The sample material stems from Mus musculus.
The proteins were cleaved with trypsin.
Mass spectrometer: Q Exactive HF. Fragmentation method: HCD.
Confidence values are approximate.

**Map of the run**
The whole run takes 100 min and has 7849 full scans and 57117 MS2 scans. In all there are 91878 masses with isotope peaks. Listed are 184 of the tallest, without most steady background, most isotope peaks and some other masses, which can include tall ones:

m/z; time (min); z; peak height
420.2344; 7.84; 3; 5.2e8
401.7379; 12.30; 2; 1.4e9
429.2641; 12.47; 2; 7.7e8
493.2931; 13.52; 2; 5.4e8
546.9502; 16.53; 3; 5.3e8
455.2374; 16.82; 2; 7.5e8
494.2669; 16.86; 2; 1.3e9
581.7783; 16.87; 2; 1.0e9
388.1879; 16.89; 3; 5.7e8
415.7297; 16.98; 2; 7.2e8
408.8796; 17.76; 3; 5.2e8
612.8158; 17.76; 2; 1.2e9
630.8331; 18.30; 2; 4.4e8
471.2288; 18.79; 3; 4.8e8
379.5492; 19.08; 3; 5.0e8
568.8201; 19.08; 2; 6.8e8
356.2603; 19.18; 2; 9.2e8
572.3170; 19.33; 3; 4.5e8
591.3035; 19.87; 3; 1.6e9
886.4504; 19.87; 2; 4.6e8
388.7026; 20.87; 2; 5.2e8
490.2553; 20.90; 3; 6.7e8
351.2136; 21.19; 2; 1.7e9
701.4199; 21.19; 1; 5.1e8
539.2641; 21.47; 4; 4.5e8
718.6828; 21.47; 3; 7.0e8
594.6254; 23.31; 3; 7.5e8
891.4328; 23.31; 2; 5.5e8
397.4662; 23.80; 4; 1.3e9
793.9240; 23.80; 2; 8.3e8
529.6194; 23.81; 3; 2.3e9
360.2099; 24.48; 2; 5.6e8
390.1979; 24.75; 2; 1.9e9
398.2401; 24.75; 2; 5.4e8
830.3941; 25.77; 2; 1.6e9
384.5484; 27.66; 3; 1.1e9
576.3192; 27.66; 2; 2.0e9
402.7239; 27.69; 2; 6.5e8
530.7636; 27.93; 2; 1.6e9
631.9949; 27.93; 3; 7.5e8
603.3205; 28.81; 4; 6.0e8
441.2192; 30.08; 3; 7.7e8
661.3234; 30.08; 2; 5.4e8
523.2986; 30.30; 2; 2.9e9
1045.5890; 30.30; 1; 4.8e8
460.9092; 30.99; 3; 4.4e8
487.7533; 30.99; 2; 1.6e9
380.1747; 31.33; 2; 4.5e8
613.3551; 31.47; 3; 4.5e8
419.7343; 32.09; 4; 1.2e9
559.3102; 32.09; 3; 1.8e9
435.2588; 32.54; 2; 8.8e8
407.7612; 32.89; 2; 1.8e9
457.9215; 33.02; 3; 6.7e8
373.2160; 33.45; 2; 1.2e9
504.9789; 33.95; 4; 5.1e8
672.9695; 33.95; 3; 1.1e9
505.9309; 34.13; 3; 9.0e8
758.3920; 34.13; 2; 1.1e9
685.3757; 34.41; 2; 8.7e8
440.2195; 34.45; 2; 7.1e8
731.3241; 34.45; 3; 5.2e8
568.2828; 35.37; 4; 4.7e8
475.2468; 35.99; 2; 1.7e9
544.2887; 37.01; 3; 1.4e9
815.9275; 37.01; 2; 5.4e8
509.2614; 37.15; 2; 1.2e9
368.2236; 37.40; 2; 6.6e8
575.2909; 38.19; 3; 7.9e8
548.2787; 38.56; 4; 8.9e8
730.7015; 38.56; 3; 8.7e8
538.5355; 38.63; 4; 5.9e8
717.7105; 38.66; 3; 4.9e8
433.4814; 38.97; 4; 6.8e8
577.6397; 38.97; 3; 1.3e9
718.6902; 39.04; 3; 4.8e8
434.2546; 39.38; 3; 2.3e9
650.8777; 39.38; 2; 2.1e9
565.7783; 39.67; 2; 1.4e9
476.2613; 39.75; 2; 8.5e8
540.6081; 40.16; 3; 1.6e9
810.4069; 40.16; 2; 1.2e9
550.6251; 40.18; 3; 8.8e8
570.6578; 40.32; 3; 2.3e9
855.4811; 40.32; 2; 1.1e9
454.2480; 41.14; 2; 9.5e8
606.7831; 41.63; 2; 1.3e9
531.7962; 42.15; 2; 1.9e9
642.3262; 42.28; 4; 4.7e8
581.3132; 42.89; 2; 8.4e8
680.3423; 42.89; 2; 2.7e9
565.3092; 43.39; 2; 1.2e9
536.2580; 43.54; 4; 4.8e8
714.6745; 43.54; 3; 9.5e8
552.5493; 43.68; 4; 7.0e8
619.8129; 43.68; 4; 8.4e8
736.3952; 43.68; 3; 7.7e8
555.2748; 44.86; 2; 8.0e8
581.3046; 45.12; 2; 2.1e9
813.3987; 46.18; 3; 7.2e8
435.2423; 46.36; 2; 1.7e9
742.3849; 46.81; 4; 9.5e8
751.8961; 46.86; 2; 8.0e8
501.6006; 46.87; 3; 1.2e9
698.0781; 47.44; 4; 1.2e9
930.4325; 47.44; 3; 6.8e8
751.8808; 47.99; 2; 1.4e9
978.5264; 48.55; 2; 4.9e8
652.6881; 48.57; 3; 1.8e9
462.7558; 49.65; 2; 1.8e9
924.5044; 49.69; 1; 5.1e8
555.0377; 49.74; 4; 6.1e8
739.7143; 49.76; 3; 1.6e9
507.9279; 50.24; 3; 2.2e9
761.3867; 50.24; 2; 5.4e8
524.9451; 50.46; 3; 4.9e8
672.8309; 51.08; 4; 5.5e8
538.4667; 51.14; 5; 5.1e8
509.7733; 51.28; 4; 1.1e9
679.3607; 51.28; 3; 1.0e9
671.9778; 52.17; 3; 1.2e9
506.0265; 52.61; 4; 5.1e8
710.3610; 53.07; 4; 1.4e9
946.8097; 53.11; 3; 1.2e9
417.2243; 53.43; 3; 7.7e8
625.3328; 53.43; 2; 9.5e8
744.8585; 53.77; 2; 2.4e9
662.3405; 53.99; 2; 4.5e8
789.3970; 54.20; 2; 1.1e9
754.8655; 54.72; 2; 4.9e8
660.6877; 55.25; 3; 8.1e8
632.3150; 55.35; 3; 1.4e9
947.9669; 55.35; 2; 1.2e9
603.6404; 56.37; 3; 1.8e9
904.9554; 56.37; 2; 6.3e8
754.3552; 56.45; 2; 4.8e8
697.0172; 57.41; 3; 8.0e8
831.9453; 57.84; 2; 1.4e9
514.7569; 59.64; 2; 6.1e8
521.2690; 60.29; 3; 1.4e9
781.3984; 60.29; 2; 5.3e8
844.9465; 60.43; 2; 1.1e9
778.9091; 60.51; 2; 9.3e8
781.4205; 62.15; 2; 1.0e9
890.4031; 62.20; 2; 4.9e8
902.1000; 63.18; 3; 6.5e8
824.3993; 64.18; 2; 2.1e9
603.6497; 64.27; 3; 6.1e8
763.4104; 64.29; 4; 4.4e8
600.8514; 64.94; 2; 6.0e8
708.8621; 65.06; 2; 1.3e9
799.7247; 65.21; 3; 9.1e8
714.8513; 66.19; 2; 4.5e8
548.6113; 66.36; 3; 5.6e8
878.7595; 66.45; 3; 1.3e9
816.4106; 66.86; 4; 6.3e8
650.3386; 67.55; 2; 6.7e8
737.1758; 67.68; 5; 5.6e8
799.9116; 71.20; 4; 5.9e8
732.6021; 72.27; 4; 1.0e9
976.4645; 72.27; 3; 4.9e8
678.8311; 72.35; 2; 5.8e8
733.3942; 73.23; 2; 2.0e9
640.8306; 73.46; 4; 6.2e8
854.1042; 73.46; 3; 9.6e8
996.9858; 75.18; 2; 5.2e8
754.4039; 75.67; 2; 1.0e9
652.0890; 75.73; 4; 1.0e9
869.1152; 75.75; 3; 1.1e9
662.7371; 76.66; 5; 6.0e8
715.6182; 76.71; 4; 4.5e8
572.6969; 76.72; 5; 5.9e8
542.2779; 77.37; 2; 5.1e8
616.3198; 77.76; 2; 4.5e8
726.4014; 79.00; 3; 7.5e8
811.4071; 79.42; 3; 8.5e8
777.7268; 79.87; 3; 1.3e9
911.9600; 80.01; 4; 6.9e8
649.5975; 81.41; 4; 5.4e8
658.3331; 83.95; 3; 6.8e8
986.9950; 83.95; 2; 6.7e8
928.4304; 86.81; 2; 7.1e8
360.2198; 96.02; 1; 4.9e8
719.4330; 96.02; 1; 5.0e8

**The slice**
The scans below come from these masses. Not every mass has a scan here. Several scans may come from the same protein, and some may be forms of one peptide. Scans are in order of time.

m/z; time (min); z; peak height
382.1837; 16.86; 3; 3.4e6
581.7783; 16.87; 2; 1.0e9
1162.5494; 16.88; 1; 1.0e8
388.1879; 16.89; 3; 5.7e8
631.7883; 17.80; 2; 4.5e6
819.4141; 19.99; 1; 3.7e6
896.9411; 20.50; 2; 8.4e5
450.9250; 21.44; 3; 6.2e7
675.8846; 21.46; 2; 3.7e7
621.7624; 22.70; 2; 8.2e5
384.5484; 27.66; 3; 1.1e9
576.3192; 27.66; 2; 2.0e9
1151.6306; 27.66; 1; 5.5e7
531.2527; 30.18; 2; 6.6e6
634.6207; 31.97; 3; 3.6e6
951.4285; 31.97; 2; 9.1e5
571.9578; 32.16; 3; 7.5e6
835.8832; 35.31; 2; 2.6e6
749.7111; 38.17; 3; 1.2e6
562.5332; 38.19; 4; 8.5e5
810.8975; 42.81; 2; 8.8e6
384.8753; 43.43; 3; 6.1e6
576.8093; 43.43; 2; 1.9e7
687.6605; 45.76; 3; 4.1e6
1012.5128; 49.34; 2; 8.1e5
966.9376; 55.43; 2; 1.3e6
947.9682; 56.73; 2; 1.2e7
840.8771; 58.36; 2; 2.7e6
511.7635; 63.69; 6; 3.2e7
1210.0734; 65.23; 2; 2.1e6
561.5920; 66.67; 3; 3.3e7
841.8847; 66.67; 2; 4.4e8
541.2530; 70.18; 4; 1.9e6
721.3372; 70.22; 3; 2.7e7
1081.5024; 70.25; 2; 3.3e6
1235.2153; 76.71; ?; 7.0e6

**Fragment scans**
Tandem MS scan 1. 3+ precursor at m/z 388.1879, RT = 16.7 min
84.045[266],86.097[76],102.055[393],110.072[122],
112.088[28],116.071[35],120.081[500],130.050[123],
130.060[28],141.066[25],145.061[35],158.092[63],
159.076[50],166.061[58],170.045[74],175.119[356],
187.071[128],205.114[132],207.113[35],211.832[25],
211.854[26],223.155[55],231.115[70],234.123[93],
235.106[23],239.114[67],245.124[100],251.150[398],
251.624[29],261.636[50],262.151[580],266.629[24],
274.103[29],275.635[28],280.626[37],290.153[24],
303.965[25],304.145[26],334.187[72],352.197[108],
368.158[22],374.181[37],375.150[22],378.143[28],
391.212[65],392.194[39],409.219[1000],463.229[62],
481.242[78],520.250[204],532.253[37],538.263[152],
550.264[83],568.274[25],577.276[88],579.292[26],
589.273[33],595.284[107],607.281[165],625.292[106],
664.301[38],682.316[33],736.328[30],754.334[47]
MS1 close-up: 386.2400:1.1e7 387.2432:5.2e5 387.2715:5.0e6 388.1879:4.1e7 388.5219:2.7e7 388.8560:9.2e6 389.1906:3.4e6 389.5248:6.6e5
First choice: LHTESGEFSR
Certainty: 0.99
Protein: Myosin-4 (Myh4, Q5SX39)
Ion assignments: 84.045 is E-H2O immonium; 86.097 is L/I immonium; 102.055 is E immonium; 110.072 is H immonium; 112.088 is R-NH3 immonium; 120.081 is F immonium; 145.061 is internal SG; 158.092 is y1-NH3; 159.076 is internal GE-CO; 175.119 is y1; 187.071 is internal GE; 205.114 is y3²⁺; 207.113 is internal FS-CO; 223.155 is a2; 235.106 is internal FS; 239.114 is internal HT; 245.124 is y2-NH3; 251.150 is b2; 262.151 is y2; 274.103 is internal ESG; 275.635 is b5-H2O²⁺; 304.145 is b6-H2O²⁺; 334.187 is b3-H2O; 352.197 is b3; 368.158 is internal HTE; 375.150 is internal TESG; 391.212 is y3-H2O; 392.194 is y3-NH3; 409.219 is y3; 463.229 is b4-H2O; 481.242 is b4; 520.250 is y4-H2O; 538.263 is y4; 550.264 is b5-H2O; 568.274 is b5; 577.276 is y5-H2O; 595.284 is y5; 607.281 is b6-H2O; 625.292 is b6; 664.301 is y6-H2O; 682.316 is y6; 736.328 is b7-H2O; 754.334 is b7

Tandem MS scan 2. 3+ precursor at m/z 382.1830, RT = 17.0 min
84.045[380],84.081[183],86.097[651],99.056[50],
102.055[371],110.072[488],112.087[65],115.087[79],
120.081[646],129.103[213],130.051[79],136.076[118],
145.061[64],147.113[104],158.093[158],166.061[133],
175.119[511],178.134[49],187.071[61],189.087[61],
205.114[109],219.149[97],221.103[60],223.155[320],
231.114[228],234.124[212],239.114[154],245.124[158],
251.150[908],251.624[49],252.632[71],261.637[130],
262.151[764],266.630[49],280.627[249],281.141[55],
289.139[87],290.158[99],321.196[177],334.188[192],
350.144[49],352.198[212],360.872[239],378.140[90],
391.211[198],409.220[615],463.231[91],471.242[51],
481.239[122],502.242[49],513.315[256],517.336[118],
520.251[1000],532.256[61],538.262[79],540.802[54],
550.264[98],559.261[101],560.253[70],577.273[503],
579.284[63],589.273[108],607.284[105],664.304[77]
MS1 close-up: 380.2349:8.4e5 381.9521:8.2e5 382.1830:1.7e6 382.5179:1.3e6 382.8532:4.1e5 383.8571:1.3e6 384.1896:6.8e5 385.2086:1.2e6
Against scan 1, this peptide measures about 18.01 Da lighter. Recurring here: scan 1's b2, b3, b4, y1, y2, y3 and y3²⁺. Moved by the same mass: scan 1's y4 to 520.251, y5 to 577.273, y6 to 664.304.
First choice: LHTESGE[Dehydrated]FSR
Certainty: 0.80
Protein: Myosin-4 (Myh4, Q5SX39), if the peptide is right
Ion assignments: 84.045 is E-H2O immonium; 86.097 is L/I immonium; 102.055 is E immonium; 110.072 is H immonium; 112.087 is R-NH3 immonium; 120.081 is F immonium; 145.061 is internal SG; 158.093 is y1-NH3; 175.119 is y1; 205.114 is y3²⁺; 221.103 is internal HT-H2O; 223.155 is a2; 239.114 is internal HT; 245.124 is y2-NH3; 251.150 is b2; 251.624 is y4-H2O²⁺; 262.151 is y2; 280.627 is y5-NH3²⁺; 289.139 is y5²⁺; 334.188 is b3-H2O; 352.198 is b3; 391.211 is y3-H2O; 409.220 is y3; 463.231 is b4-H2O; 481.239 is b4; 502.242 is y4-H2O; 520.251 is y4; 550.264 is b5-H2O; 559.261 is y5-H2O; 577.273 is y5; 607.284 is b6-H2O; 664.304 is y6

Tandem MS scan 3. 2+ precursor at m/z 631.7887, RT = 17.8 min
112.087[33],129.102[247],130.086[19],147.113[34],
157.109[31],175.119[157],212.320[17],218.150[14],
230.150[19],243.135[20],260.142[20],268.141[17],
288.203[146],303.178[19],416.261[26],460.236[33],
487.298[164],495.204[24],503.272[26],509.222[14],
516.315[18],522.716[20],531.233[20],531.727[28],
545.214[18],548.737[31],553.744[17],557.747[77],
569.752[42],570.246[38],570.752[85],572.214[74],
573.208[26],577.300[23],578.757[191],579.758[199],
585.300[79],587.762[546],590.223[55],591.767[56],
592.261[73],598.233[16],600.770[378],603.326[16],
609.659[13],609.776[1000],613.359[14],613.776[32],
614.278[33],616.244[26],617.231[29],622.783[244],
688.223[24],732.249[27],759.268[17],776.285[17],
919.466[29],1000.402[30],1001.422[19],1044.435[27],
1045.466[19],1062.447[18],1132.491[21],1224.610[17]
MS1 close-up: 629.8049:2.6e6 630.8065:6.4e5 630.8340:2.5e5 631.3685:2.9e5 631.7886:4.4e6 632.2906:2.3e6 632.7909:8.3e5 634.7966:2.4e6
First choice: TKYETDAIQR and a calcium ion in place of two protons (+37.947 Da), position not fixed by the fragments
Certainty: 0.40
Protein: Myosin-4 (Myh4, Q5SX39) (or a close relative), if the peptide is right
Ion assignments: 112.087 is R-NH3 immonium; 157.109 is y1-H2O; 175.119 is y1; 230.150 is b2; 303.178 is y2; 416.261 is y3; 487.298 is y4; 622.783 is precursor-H2O²⁺; 776.285 is b6

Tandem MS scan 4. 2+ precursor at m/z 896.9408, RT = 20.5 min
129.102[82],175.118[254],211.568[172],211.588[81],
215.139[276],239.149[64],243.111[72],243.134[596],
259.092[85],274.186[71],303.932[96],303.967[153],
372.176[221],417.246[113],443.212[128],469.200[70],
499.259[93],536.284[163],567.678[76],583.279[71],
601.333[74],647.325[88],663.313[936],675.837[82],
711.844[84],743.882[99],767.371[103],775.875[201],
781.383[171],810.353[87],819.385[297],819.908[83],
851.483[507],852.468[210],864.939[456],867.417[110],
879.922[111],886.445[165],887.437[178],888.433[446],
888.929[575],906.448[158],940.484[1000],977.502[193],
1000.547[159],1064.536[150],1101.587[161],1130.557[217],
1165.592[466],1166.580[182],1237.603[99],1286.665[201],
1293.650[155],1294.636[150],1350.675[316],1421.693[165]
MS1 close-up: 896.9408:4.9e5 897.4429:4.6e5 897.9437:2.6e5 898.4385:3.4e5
First choice: LEEAGGATSAQIEM[Oxidation]NKK
Certainty: 0.99
Protein: Myosin-4 (Myh4, Q5SX39) (or a close relative)
Ion assignments: 129.102 is y1-H2O; 215.139 is a2; 243.134 is b2; 372.176 is b3; 443.212 is b4; 536.284 is y4; 601.333 is y5-CH4SO; 647.325 is y12²⁺; 675.837 is y13²⁺; 767.371 is y15-NH3²⁺; 775.875 is y15²⁺; 864.939 is precursor-CH4SO²⁺; 888.433 is precursor-NH3²⁺; 888.929 is precursor-NH3²⁺ 13C; 977.502 is y8; 1064.536 is y9; 1101.587 is y10-CH4SO; 1165.592 is y10; 1286.665 is y13-CH4SO; 1293.650 is y12; 1350.675 is y13; 1421.693 is y14

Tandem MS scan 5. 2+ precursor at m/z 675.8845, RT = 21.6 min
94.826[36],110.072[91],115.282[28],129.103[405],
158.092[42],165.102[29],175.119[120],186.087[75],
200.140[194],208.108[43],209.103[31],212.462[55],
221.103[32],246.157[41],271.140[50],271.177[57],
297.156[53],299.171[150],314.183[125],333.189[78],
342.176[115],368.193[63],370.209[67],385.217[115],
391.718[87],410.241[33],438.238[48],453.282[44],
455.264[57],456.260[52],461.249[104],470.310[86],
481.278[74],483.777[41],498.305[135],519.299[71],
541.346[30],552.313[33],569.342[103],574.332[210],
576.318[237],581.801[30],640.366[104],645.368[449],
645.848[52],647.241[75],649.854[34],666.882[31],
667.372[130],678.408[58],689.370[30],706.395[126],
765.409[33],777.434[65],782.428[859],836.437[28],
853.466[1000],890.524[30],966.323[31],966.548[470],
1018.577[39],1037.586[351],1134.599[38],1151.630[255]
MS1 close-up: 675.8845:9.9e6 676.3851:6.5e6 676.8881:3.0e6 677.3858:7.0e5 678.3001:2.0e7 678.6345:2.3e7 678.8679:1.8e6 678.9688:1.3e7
First choice: AKNALAHALQSAR
Certainty: 0.99
Protein: Myosin-4 (Myh4, Q5SX39) (or a close relative)
Ion assignments: 110.072 is H immonium; 158.092 is y1-NH3; 175.119 is y1; 186.087 is internal NA; 200.140 is b2; 209.103 is internal AH; 246.157 is y2; 297.156 is b3-NH3; 299.171 is internal NAL; 314.183 is b3; 333.189 is y3; 368.193 is b4-NH3; 370.209 is internal NALA; 385.217 is b4; 391.718 is y7²⁺; 461.249 is y4; 470.310 is a5; 481.278 is b5-NH3; 483.777 is y9²⁺; 498.305 is b5; 519.299 is y10²⁺; 541.346 is a6; 552.313 is b6-NH3; 569.342 is b6; 574.332 is y5; 576.318 is y11²⁺; 640.366 is y12²⁺; 645.368 is y6; 666.882 is precursor-H2O²⁺; 667.372 is precursor-NH3²⁺; 678.408 is a7; 689.370 is b7-NH3; 706.395 is b7; 777.434 is b8; 782.428 is y7; 836.437 is y8-NH3; 853.466 is y8; 890.524 is b9; 966.548 is y9; 1018.577 is b10; 1037.586 is y10; 1134.599 is y11-NH3; 1151.630 is y11

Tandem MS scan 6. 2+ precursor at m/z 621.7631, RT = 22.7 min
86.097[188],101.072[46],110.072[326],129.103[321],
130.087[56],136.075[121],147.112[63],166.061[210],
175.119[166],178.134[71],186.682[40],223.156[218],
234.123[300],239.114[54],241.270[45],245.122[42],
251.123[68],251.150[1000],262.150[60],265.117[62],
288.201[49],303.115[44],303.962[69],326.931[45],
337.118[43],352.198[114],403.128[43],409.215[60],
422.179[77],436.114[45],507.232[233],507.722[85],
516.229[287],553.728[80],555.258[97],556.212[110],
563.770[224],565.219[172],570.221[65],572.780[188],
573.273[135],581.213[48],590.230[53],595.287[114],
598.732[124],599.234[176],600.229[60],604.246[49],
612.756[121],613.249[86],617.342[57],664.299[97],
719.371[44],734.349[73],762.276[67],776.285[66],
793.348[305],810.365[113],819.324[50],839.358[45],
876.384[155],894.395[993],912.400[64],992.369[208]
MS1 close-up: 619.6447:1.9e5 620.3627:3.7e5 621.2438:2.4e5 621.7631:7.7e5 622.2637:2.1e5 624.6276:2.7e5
Against scan 1, the neutral mass is about 79.97 Da heavier. Shared peaks include that scan's b2, b3, y1, y2, y3 and y5. Shifted by that mass: scan 1's y6 to 762.276.
First choice: LHTES[Phospho]GEFSR
Certainty: 0.98
Protein: Myosin-4 (Myh4, Q5SX39)
Ion assignments: 86.097 is L/I immonium; 110.072 is H immonium; 175.119 is y1; 223.156 is a2; 239.114 is internal HT; 245.122 is y2-NH3; 251.150 is b2; 262.150 is y2; 352.198 is b3; 409.215 is y3; 516.229 is y9-H3PO4²⁺; 556.212 is y9-H2O²⁺; 565.219 is y9²⁺; 595.287 is y5; 612.756 is precursor-H2O²⁺; 613.249 is precursor-NH3²⁺; 664.299 is y6-H3PO4; 762.276 is y6; 793.348 is y7-H3PO4; 894.395 is y8-H3PO4; 992.369 is y8

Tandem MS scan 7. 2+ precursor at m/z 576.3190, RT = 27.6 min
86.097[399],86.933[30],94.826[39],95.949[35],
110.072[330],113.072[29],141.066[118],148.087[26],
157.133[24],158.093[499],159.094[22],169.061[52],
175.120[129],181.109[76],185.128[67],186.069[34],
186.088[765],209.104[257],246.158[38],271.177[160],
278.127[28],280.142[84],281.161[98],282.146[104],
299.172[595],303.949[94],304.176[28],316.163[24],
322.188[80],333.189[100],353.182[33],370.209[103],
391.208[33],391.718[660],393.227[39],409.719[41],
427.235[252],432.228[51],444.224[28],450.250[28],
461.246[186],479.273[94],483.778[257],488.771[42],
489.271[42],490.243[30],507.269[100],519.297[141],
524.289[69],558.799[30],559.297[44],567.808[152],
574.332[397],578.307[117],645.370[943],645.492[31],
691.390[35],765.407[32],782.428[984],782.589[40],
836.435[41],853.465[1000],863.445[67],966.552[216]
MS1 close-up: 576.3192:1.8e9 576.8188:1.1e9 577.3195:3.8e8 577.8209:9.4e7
Compared with scan 5, this peptide measures about 199.13 Da lighter. Shared peaks include that scan's y5, y6, y7, y7²⁺, y8, y9, y9²⁺ and y10²⁺. Shifted by that mass: scan 5's b4 to 186.088 (b2 here), b5 to 299.172 (b3 here), b6 to 370.209 (b4 here), b7 to 507.269 (b5 here), b8 to 578.307 (b6 here).
First choice: NALAHALQSAR
Certainty: 0.99
Protein: Myosin-4 (Myh4, Q5SX39) (or a close relative)
Ion assignments: 86.097 is L/I immonium; 110.072 is H immonium; 157.133 is internal AL-CO; 158.093 is a2; 169.061 is b2-NH3; 175.120 is y1; 181.109 is internal AH-CO; 185.128 is internal AL; 186.088 is b2; 209.104 is internal AH; 246.158 is y2; 271.177 is a3; 280.142 is internal AHA; 281.161 is b3-H2O; 282.146 is b3-NH3; 299.172 is b3; 316.163 is y3-NH3; 322.188 is internal LAH; 333.189 is y3; 353.182 is b4-NH3; 370.209 is b4; 391.718 is y7²⁺; 393.227 is internal ALAH; 427.235 is y8²⁺; 444.224 is y4-NH3; 450.250 is internal HALQ; 461.246 is y4; 479.273 is a5; 483.778 is y9²⁺; 490.243 is b5-NH3; 507.269 is b5; 519.297 is y10²⁺; 567.808 is precursor-NH3²⁺; 574.332 is y5; 578.307 is b6; 645.370 is y6; 691.390 is b7; 765.407 is y7-NH3; 782.428 is y7; 836.435 is y8-NH3; 853.465 is y8; 966.552 is y9

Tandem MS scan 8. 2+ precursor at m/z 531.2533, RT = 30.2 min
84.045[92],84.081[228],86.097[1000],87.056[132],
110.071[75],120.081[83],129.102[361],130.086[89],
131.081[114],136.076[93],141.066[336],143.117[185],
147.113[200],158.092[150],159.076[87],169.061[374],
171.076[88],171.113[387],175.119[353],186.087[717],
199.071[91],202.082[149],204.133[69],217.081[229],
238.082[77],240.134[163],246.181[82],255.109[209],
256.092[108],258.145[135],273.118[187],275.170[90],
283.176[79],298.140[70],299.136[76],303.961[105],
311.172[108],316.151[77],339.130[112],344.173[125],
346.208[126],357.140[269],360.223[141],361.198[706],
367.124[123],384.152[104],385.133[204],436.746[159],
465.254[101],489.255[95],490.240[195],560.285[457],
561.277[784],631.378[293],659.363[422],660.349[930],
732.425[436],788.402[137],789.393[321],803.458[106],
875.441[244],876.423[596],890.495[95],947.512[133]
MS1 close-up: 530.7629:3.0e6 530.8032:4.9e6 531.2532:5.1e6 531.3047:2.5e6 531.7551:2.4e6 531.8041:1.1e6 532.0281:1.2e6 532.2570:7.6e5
First choice: ANSEVAQ[Deamidated]WR
Certainty: 0.98
Protein: Myosin-4 (Myh4, Q5SX39) (or a close relative)
Ion assignments: 84.045 is E-H2O immonium; 87.056 is N immonium; 143.117 is internal VA-CO; 158.092 is a2; 169.061 is b2-NH3; 171.113 is internal VA; 175.119 is y1; 186.087 is b2; 199.071 is internal SE-H2O; 202.082 is internal NS; 217.081 is internal SE; 255.109 is b3-H2O; 256.092 is b3-NH3; 273.118 is b3; 298.140 is internal SEV-H2O; 316.151 is internal SEV; 344.173 is y2-NH3; 361.198 is y2; 384.152 is b4-H2O; 385.133 is b4-NH3; 490.240 is y3; 561.277 is y4; 660.349 is y5; 789.393 is y6; 876.423 is y7

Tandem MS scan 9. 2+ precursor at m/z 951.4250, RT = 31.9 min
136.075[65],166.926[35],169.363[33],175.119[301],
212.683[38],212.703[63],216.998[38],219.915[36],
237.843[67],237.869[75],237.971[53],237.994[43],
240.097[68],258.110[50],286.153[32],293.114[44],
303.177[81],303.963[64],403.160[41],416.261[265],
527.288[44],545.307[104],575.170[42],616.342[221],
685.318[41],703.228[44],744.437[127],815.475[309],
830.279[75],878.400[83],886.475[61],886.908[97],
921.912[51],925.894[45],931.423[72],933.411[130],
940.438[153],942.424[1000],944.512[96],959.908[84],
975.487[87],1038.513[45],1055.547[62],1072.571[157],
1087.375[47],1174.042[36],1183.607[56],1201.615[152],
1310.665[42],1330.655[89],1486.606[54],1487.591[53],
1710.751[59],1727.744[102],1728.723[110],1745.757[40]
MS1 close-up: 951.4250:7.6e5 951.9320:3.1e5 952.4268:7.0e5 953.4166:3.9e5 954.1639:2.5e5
First choice: EQYEEEQEAKAELQR with a sodium ion in place of a proton (+21.982 Da); the site is not settled
Certainty: 0.90
Protein: Myosin-4 (Myh4, Q5SX39) (or a close relative)
Ion assignments: 136.075 is Y immonium; 175.119 is y1; 240.097 is b2-H2O; 258.110 is b2; 286.153 is y2-NH3; 303.177 is y2; 403.160 is b3-H2O; 416.261 is y3; 527.288 is y4-H2O; 545.307 is y4; 616.342 is y5; 744.437 is y6; 815.475 is y7; 830.279 is b6; 878.400 is y14-NH3²⁺; 886.908 is y14²⁺; 942.424 is precursor-H2O²⁺; 944.512 is y8; 1055.547 is y9-NH3; 1072.571 is y9; 1087.375 is b8; 1183.607 is y10-H2O; 1201.615 is y10; 1330.655 is y11; 1486.606 is b12; 1727.744 is b14

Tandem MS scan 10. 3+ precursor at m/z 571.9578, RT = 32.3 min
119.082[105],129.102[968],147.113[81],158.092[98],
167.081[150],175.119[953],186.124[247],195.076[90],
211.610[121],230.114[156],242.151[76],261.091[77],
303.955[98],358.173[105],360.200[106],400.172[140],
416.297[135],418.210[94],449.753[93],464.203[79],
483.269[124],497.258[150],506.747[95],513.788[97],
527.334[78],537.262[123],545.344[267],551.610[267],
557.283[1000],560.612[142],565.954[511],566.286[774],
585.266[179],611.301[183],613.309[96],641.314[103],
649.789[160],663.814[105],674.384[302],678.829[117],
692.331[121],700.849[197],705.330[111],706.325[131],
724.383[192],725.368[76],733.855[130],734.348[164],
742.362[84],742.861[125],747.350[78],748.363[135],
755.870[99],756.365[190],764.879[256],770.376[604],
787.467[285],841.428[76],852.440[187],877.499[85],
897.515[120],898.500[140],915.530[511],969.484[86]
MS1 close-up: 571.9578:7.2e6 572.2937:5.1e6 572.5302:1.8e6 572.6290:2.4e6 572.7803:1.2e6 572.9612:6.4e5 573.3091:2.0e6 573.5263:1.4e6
First choice: no reliable match

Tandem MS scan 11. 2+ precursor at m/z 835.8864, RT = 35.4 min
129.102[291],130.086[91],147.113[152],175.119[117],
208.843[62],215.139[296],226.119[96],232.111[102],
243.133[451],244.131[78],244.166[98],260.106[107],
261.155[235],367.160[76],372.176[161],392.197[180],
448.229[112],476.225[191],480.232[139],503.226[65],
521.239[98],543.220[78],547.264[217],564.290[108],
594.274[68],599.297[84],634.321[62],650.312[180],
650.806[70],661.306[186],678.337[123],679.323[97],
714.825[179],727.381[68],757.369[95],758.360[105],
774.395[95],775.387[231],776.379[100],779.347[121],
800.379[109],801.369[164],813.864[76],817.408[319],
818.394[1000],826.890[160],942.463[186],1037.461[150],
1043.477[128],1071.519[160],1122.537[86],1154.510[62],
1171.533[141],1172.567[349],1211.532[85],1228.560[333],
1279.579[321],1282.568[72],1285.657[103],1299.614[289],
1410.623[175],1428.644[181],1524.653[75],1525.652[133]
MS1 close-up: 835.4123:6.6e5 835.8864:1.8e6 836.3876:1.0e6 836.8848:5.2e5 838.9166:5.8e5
First choice: unassigned

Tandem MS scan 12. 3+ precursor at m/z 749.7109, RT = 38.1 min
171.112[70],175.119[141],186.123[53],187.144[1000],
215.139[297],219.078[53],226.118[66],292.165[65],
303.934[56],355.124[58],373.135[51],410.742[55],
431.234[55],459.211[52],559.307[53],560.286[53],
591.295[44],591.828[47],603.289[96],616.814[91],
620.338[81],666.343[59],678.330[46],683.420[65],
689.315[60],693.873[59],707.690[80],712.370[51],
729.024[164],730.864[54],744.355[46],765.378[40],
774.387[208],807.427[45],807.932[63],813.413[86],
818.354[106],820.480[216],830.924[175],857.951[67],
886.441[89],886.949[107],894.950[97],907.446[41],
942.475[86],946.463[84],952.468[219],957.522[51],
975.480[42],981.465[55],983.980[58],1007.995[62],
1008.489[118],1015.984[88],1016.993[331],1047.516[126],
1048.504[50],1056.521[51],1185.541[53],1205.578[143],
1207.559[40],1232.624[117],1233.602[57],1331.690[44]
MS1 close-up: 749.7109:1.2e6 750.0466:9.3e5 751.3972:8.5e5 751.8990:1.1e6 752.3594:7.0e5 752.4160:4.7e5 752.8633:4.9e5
First choice: TLEDQLSEVK[Carbamidomethyl]TKEEEQQR
Certainty: 0.90
Protein: Myosin-4 (Myh4, Q5SX39)
Ion assignments: 175.119 is y1; 187.144 is a2; 215.139 is b2; 355.124 is internal EDQ-H2O; 373.135 is internal EDQ; 431.234 is y3; 459.211 is b4; 560.286 is y4; 616.814 is y9²⁺; 666.343 is y10²⁺; 678.330 is y16³⁺; 689.315 is y5; 730.864 is y11²⁺; 765.378 is y12-H2O²⁺; 774.387 is y12²⁺; 818.354 is y6; 830.924 is y13²⁺; 886.441 is y14-NH3²⁺; 886.949 is y14-NH3²⁺ 13C; 894.950 is y14²⁺; 946.463 is y7; 952.468 is y15²⁺; 1007.995 is y16-H2O²⁺; 1008.489 is y16-NH3²⁺; 1016.993 is y16²⁺; 1047.516 is y8; 1232.624 is y9; 1331.690 is y10

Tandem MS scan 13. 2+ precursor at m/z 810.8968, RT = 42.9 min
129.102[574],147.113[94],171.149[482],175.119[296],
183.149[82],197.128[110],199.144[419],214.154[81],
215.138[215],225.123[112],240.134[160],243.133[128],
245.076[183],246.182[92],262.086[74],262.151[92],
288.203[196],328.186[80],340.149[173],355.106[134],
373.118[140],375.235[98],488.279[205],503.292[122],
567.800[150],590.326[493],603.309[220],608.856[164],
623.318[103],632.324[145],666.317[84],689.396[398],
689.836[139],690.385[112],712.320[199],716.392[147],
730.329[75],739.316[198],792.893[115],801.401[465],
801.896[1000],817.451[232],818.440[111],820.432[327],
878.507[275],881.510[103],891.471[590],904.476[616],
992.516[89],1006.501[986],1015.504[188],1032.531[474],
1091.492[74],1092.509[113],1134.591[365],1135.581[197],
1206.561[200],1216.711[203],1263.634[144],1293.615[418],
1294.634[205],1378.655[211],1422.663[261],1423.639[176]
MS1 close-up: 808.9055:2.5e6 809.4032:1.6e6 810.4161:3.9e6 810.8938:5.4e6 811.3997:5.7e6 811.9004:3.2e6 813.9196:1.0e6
First choice: Q[Deamidated]LDEKDAMVSQLSR
Certainty: 0.99
Protein: Myosin-4 (Myh4, Q5SX39)
Ion assignments: 175.119 is y1; 215.138 is a2; 225.123 is b2-H2O; 243.133 is b2; 245.076 is internal DE; 262.151 is y2; 340.149 is b3-H2O; 375.235 is y3; 503.292 is y4; 567.800 is y10²⁺; 590.326 is y5; 623.318 is y11-H2O²⁺; 632.324 is y11²⁺; 689.396 is y6; 689.836 is y12²⁺; 712.320 is b6-H2O; 730.329 is b6; 801.896 is precursor-H2O²⁺; 820.432 is y7; 891.471 is y8; 1006.501 is y9; 1134.591 is y10; 1263.634 is y11; 1378.655 is y12

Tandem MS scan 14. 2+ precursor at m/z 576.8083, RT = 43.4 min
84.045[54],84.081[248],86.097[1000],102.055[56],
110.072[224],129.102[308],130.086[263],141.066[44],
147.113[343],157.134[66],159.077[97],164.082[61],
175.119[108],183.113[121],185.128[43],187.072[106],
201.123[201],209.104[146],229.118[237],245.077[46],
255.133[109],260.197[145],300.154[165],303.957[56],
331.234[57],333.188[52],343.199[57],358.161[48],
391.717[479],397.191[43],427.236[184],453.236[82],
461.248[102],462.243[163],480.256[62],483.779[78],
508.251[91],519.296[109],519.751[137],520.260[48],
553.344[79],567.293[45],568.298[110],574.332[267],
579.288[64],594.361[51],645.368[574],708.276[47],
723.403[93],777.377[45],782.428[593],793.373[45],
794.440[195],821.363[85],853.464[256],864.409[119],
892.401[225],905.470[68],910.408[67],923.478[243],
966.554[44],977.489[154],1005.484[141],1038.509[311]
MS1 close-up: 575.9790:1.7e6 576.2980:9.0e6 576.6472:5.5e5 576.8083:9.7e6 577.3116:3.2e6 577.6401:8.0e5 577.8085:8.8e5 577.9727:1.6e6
Relative to scan 7, the neutral mass is about 0.98 Da heavier. The peaks in common include scan 7's y6, y7, y7²⁺, y8, y8²⁺, y9, y9²⁺ and y10²⁺. Moved by the same mass: that scan's b2 to 187.072, b3 to 300.154, b5 to 508.251, b6 to 579.288.
First choice: N[Deamidated]ALAHALQSAR
Certainty: 0.99
Protein: Myosin-4 (Myh4, Q5SX39) (or a close relative)
Ion assignments: 84.045 is Q-NH3 immonium; 86.097 is L/I immonium; 110.072 is H immonium; 157.134 is internal AL-CO; 159.077 is a2; 175.119 is y1; 185.128 is internal AL; 187.072 is b2; 209.104 is internal AH; 300.154 is b3; 333.188 is y3; 391.717 is y7²⁺; 427.236 is y8²⁺; 461.248 is y4; 480.256 is a5; 483.779 is y9²⁺; 508.251 is b5; 519.296 is y10²⁺; 568.298 is precursor-NH3²⁺; 574.332 is y5; 579.288 is b6; 645.368 is y6; 782.428 is y7; 853.464 is y8; 966.554 is y9

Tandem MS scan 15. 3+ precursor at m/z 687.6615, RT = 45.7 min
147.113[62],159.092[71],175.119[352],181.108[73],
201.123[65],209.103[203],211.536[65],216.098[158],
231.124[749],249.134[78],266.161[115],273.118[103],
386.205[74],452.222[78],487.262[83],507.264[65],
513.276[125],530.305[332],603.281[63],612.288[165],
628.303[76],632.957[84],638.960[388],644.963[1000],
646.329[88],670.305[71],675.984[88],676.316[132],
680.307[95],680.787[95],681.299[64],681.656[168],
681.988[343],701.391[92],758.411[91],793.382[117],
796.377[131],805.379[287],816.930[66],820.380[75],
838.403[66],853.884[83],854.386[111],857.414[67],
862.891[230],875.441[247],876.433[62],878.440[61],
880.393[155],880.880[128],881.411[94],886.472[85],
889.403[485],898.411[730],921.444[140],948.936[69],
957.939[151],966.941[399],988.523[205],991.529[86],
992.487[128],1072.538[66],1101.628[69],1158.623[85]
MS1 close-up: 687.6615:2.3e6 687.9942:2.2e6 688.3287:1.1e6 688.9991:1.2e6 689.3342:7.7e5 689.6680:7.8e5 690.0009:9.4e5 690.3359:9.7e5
First choice: none found

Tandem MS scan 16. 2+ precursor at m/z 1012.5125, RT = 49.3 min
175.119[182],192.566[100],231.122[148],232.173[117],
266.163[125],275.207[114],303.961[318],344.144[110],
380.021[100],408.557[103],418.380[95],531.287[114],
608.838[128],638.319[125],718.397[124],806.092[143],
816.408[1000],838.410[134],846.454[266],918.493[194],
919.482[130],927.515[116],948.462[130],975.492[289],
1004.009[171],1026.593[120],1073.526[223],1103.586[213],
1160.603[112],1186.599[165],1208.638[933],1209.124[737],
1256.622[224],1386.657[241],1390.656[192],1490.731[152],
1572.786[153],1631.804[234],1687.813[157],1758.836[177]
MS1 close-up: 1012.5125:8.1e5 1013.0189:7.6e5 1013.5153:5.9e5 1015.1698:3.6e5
First choice: KHADSVAELGEQIDNLQ[Deamidated]R
Certainty: 0.50
Also possible: KHADSVAELGEQIDN[Deamidated]LQR, probability 0.45
The fragments leave the site open.
Protein: Myosin-4 (Myh4, Q5SX39) (or a close relative)
Ion assignments, taking the likeliest candidate: 175.119 is y1; 266.163 is b2; 531.287 is y4; 638.319 is b6; 838.410 is b8; 948.462 is y17²⁺; 1004.009 is precursor-NH3²⁺; 1073.526 is y9; 1186.599 is y10; 1572.786 is y14; 1687.813 is y15; 1758.836 is y16

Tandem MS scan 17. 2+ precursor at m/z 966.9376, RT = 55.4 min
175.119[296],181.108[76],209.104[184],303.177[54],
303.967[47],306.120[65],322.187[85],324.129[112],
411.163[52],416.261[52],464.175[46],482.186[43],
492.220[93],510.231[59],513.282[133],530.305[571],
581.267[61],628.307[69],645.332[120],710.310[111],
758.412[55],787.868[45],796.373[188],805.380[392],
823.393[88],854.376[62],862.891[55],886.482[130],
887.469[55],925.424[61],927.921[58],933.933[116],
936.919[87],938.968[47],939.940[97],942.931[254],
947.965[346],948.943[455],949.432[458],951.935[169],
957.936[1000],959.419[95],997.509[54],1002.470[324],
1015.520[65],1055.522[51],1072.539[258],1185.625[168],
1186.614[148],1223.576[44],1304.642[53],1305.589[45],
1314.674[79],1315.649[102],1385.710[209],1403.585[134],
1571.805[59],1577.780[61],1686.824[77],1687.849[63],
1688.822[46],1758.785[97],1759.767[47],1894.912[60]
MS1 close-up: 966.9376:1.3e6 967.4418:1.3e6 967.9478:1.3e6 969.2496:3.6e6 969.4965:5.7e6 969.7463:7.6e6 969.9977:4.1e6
First choice: unidentified

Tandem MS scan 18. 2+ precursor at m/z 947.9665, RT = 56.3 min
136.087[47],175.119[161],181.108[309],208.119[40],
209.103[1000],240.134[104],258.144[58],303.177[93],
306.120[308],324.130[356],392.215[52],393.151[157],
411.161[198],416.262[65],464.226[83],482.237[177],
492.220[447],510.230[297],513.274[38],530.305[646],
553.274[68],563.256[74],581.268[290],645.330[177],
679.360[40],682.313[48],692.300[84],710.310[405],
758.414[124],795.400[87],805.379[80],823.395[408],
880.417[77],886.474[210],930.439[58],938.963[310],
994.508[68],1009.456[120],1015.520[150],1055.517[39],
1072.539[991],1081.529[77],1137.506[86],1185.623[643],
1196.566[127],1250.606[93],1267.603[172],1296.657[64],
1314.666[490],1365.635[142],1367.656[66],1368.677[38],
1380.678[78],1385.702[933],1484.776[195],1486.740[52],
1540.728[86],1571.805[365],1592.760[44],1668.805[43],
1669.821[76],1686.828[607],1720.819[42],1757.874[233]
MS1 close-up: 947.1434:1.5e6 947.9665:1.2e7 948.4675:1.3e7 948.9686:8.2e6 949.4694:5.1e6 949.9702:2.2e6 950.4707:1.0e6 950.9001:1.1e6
First choice: HADSVAELGEQIDNLQR
Certainty: 0.99
Protein: Myosin-4 (Myh4, Q5SX39) (or a close relative)
Ion assignments: 175.119 is y1; 181.108 is a2; 209.103 is b2; 240.134 is internal SVA-H2O; 258.144 is internal SVA; 303.177 is y2; 306.120 is b3-H2O; 324.130 is b3; 393.151 is b4-H2O; 411.161 is b4; 416.262 is y3; 482.237 is a5; 492.220 is b5-H2O; 510.230 is b5; 513.274 is y4-NH3; 530.305 is y4; 553.274 is a6; 563.256 is b6-H2O; 581.268 is b6; 645.330 is y5; 682.313 is a7; 692.300 is b7-H2O; 710.310 is b7; 758.414 is y6; 795.400 is a8; 805.379 is b8-H2O; 823.395 is b8; 880.417 is b9; 886.474 is y7; 938.963 is precursor-H2O²⁺; 1009.456 is b10; 1015.520 is y8; 1055.517 is y9-NH3; 1072.539 is y9; 1185.623 is y10; 1250.606 is b12; 1296.657 is y11-H2O; 1314.666 is y11; 1365.635 is b13; 1368.677 is y12-NH3; 1385.702 is y12; 1484.776 is y13; 1571.805 is y14; 1592.760 is b15; 1668.805 is y15-H2O; 1669.821 is y15-H2O 13C; 1686.828 is y15; 1720.819 is b16; 1757.874 is y16

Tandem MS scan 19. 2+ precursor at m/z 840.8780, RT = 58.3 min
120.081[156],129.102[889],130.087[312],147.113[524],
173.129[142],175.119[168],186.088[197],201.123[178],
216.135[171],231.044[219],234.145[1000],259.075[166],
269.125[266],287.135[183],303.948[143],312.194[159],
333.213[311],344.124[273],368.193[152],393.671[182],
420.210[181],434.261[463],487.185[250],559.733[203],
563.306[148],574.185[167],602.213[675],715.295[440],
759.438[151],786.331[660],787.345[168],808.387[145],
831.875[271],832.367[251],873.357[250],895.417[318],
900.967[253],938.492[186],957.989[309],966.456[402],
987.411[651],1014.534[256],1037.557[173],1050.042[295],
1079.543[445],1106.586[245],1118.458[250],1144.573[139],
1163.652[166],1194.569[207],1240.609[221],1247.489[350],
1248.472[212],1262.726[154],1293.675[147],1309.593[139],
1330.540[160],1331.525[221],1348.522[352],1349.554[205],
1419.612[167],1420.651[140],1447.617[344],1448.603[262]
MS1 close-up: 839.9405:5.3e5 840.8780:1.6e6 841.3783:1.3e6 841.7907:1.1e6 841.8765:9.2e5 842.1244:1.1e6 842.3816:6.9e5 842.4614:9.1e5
First choice: M[Oxidation]E[Dehydrated]IDDLASNMETVSK
Certainty: 0.90
Protein: Myosin-4 (Myh4, Q5SX39)
Ion assignments: 129.102 is y1-H2O; 130.087 is y1-NH3; 147.113 is y1; 173.129 is internal TV-CO; 201.123 is internal TV; 216.135 is y2-H2O; 234.145 is y2; 259.075 is b2; 333.213 is y3; 434.261 is y4; 487.185 is b4; 563.306 is y5; 602.213 is b5; 715.295 is b6; 786.331 is b7; 808.387 is y7; 831.875 is precursor-H2O²⁺; 832.367 is precursor-NH3²⁺; 873.357 is b8; 895.417 is y8; 966.456 is y9; 987.411 is b9; 1079.543 is y10; 1118.458 is b10; 1194.569 is y11; 1247.489 is b11; 1309.593 is y12; 1330.540 is b12-H2O; 1331.525 is b12-NH3; 1419.612 is a13; 1447.617 is b13

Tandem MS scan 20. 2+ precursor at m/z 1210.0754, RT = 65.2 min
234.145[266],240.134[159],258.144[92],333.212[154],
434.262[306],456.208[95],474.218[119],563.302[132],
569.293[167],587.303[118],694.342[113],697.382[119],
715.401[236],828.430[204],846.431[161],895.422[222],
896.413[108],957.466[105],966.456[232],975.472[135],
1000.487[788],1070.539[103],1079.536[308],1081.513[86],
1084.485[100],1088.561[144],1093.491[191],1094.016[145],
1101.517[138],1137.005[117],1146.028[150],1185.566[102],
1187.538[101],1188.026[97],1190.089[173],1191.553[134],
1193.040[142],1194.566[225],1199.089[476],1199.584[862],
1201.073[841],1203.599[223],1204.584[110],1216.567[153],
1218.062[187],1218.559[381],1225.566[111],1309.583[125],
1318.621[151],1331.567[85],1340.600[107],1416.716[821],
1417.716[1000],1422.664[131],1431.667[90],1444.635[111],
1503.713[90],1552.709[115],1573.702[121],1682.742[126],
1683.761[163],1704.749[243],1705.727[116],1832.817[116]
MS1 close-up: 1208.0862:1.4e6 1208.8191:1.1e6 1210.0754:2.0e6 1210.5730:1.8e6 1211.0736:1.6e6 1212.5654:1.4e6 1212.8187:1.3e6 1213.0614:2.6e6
Compared with scan 19, this peptide measures about 738.39 Da heavier. The peaks in common include that scan's y2, y3, y4, y5, y8, y9 and y10. Moved by the same mass: scan 19's b5 to 1340.600 (b11 here).
First choice: EKSELKMEIDDLASNMETVSK plus a sodium ion in place of a proton (+21.982 Da), site not determined
Certainty: 0.90
Protein: Myosin-4 (Myh4, Q5SX39)
Ion assignments: 234.145 is y2; 240.134 is b2-H2O; 258.144 is b2; 333.212 is y3; 434.262 is y4; 456.208 is b4-H2O; 474.218 is b4; 563.302 is y5; 569.293 is b5-H2O; 587.303 is b5; 694.342 is y6; 697.382 is b6-H2O; 715.401 is b6; 828.430 is b7-H2O; 846.431 is b7; 895.422 is y8; 957.466 is b8-H2O; 966.456 is y9; 975.472 is b8; 1070.539 is b9-H2O; 1079.536 is y10; 1081.513 is y19²⁺; 1084.485 is b19-H2O²⁺; 1088.561 is b9; 1093.491 is b19²⁺; 1137.005 is b20²⁺; 1185.566 is b10-H2O; 1201.073 is precursor-H2O²⁺; 1203.599 is b10; 1216.567 is y11; 1331.567 is y12; 1340.600 is b11; 1444.635 is y13; 1573.702 is y14; 1704.749 is y15; 1832.817 is y16

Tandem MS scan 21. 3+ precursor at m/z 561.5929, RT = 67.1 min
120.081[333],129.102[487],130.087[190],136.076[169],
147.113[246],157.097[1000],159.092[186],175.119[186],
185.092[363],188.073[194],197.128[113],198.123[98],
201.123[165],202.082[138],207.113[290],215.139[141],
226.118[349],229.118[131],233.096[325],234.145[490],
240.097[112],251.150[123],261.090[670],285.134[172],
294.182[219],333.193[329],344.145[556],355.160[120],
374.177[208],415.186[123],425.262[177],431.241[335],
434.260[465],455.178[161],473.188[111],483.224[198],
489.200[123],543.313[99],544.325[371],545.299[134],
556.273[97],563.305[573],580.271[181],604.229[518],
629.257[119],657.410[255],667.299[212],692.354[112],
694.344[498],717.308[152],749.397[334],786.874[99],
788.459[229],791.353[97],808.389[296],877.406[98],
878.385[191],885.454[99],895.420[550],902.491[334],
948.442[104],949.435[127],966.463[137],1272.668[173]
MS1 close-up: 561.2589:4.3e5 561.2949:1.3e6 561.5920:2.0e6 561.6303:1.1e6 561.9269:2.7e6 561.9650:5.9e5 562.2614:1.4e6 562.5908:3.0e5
Relative to scan 19, this peptide measures about 2.02 Da heavier. The peaks in common include scan 19's y1, y2, y4, y5, y7, y8 and y9. Shifted by that mass: scan 19's b2 to 261.090, b4 to 489.200, b5 to 604.229, b6 to 717.308.
First choice: MEIDDLASNMETVSK
Certainty: 0.99
Protein: Myosin-4 (Myh4, Q5SX39)
Ion assignments: 129.102 is y1-H2O; 130.087 is y1-NH3; 147.113 is y1; 233.096 is a2; 234.145 is y2; 261.090 is b2; 344.145 is internal IDD; 374.177 is b3; 415.186 is internal DDLA; 434.260 is y4; 473.188 is internal EIDD; 489.200 is b4; 545.299 is y5-H2O; 563.305 is y5; 604.229 is b5; 694.344 is y6; 717.308 is b6; 791.353 is y7-NH3; 808.389 is y7; 877.406 is y8-H2O; 878.385 is y8-NH3; 895.420 is y8; 948.442 is y9-H2O; 949.435 is y9-NH3; 966.463 is y9
Likely co-fragmented peptide: SPPQEQINMLLHFK (3+), giving 185.092 is b2; 294.182 is y2; 431.241 is y3; 544.325 is y4; 657.410 is y5; 902.491 is y7

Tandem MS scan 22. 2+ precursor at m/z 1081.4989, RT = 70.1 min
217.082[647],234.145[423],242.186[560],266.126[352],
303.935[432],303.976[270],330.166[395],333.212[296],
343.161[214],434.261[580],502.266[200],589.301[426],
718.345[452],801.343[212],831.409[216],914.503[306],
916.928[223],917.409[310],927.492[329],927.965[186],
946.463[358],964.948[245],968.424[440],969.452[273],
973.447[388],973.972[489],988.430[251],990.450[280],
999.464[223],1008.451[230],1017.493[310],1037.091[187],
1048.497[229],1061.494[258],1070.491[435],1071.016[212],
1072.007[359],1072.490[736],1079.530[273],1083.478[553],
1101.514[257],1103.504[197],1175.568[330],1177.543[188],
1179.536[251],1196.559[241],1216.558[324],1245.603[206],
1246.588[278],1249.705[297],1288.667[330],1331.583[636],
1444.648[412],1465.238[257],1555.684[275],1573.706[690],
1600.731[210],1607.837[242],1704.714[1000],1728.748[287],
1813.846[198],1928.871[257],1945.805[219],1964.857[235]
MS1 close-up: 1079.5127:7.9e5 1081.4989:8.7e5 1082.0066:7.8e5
Against scan 20, the neutral mass is about 257.15 Da lighter. Recurring here: that scan's y2, y3, y4, y11, y12, y13, y14 and y15. Moved by the same mass, divided by the ion's charge: scan 20's b10 to 946.463 (b8 here), b20²⁺ to 1008.451 (b18²⁺ here).
First choice: SELKMEIDDLASNMETVSK with a sodium ion in place of a proton (+21.982 Da); the site is not settled
Certainty: 0.90
Protein: Myosin-4 (Myh4, Q5SX39)
Ion assignments: 217.082 is b2; 234.145 is y2; 242.186 is internal LK; 330.166 is b3; 333.212 is y3; 434.261 is y4; 502.266 is internal ELKM; 589.301 is b5; 718.345 is b6; 916.928 is y16²⁺; 917.409 is y8; 946.463 is b8; 964.948 is b17²⁺; 973.447 is y17²⁺; 988.430 is y9; 999.464 is b18-H2O²⁺; 1008.451 is b18²⁺; 1061.494 is b9; 1072.490 is precursor-H2O²⁺; 1101.514 is y10; 1216.558 is y11; 1245.603 is b11; 1331.583 is y12; 1444.648 is y13; 1555.684 is y14-H2O; 1573.706 is y14; 1704.714 is y15; 1728.748 is b15; 1928.871 is b17

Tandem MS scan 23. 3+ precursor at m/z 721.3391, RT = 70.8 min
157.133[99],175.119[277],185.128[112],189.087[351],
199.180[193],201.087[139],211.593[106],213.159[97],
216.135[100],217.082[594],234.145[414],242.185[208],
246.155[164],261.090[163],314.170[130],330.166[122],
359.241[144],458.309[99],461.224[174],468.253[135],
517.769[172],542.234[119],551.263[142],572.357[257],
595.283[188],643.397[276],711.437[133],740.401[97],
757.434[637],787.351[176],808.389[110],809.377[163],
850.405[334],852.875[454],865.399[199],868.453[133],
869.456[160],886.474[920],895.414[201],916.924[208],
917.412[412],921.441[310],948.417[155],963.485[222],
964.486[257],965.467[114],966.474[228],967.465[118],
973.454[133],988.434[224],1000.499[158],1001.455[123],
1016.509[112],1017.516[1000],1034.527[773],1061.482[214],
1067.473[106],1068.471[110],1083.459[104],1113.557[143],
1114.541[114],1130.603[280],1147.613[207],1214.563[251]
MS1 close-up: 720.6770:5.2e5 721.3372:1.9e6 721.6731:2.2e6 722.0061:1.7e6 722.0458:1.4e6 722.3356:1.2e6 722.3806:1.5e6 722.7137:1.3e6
The same neutral mass as scan 22, at another charge. A modification may sit on another residue here, which would move the fragments between the two sites. Shared peaks include that scan's b2, b3, y2, y16²⁺ and y17²⁺.
First choice: SELKMEIDDLASNMETVSK with a sodium ion in place of a proton (+21.982 Da) (unlocalised)
Certainty: 0.90
Protein: Myosin-4 (Myh4, Q5SX39)
Ion assignments: 189.087 is a2; 216.135 is y2-H2O; 217.082 is b2; 234.145 is y2; 330.166 is b3; 542.234 is b9²⁺; 787.351 is y14²⁺; 808.389 is y7; 852.875 is y15²⁺; 895.414 is y8; 916.924 is y16²⁺; 966.474 is y9; 973.454 is y17²⁺; 1083.459 is b9

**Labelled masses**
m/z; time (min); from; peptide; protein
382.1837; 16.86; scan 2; LHTESGE[Dehydrated]FSR (uncertain); Myh4, if the peptide is right
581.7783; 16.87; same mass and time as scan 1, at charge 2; LHTESGEFSR; Myh4
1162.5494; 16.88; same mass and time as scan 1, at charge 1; LHTESGEFSR; Myh4
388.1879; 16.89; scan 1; LHTESGEFSR; Myh4
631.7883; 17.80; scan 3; TKYETDAIQR with a calcium ion in place of two protons (+37.947 Da) (unlocalised) (only a guess); Myh4 (or a close relative), if the peptide is right
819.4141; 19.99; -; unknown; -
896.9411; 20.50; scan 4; LEEAGGATSAQIEM[Oxidation]NKK; Myh4 (or a close relative)
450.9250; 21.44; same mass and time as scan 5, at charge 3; AKNALAHALQSAR; Myh4 (or a close relative)
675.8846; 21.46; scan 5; AKNALAHALQSAR; Myh4 (or a close relative)
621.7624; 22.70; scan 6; LHTES[Phospho]GEFSR; Myh4
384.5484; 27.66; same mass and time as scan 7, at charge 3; NALAHALQSAR; Myh4 (or a close relative)
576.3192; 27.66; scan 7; NALAHALQSAR; Myh4 (or a close relative)
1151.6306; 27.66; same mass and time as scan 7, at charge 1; NALAHALQSAR; Myh4 (or a close relative)
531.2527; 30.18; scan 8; ANSEVAQ[Deamidated]WR; Myh4 (or a close relative)
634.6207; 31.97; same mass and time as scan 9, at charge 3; EQYEEEQEAKAELQR with a sodium ion in place of a proton (+21.982 Da); the site is not settled; Myh4 (or a close relative)
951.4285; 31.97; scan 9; EQYEEEQEAKAELQR with a sodium ion in place of a proton (+21.982 Da); the site is not settled; Myh4 (or a close relative)
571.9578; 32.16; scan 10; unknown; -
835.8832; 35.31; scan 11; unknown; -
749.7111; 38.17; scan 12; TLEDQLSEVK[Carbamidomethyl]TKEEEQQR; Myh4
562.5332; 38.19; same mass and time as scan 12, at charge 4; TLEDQLSEVK[Carbamidomethyl]TKEEEQQR; Myh4
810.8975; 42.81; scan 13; Q[Deamidated]LDEKDAMVSQLSR; Myh4
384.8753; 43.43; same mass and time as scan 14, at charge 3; N[Deamidated]ALAHALQSAR; Myh4 (or a close relative)
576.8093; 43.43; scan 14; N[Deamidated]ALAHALQSAR; Myh4 (or a close relative)
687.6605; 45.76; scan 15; unknown; -
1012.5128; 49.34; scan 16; KHADSVAELGEQIDNLQ[Deamidated]R (site uncertain); Myh4 (or a close relative)
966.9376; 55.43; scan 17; unknown; -
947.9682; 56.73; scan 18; HADSVAELGEQIDNLQR; Myh4 (or a close relative)
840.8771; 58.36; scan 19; M[Oxidation]E[Dehydrated]IDDLASNMETVSK; Myh4
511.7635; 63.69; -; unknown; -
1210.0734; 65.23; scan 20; EKSELKMEIDDLASNMETVSK and a sodium ion in place of a proton (+21.982 Da), position not fixed by the fragments; Myh4
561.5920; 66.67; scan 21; MEIDDLASNMETVSK; Myh4
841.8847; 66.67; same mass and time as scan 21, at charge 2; MEIDDLASNMETVSK; Myh4
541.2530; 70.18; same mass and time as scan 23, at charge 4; SELKMEIDDLASNMETVSK plus a sodium ion in place of a proton (+21.982 Da), site not determined; Myh4
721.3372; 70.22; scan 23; SELKMEIDDLASNMETVSK with a sodium ion in place of a proton (+21.982 Da); the site is not settled; Myh4
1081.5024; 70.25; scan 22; SELKMEIDDLASNMETVSK, carrying a sodium ion in place of a proton (+21.982 Da) at an undetermined site; Myh4
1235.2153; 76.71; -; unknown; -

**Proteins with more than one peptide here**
- Scans 1, 4, 5, 6, 7, 8, 9, 12, 13, 14, 16, 18, 19, 20, 21, 22 and 23: 13 peptides of Myosin-4 (Myh4, Q5SX39). These scans cover residues 1154-1170, 1199-1216, 1224-1244, 1255-1272, 1284-1307, 1329-1341, 1349-1363 and 1368-1376 of its 1939 residues. 7 of the peptides could also come from a close relative. Scans 2 and 3 may belong here too.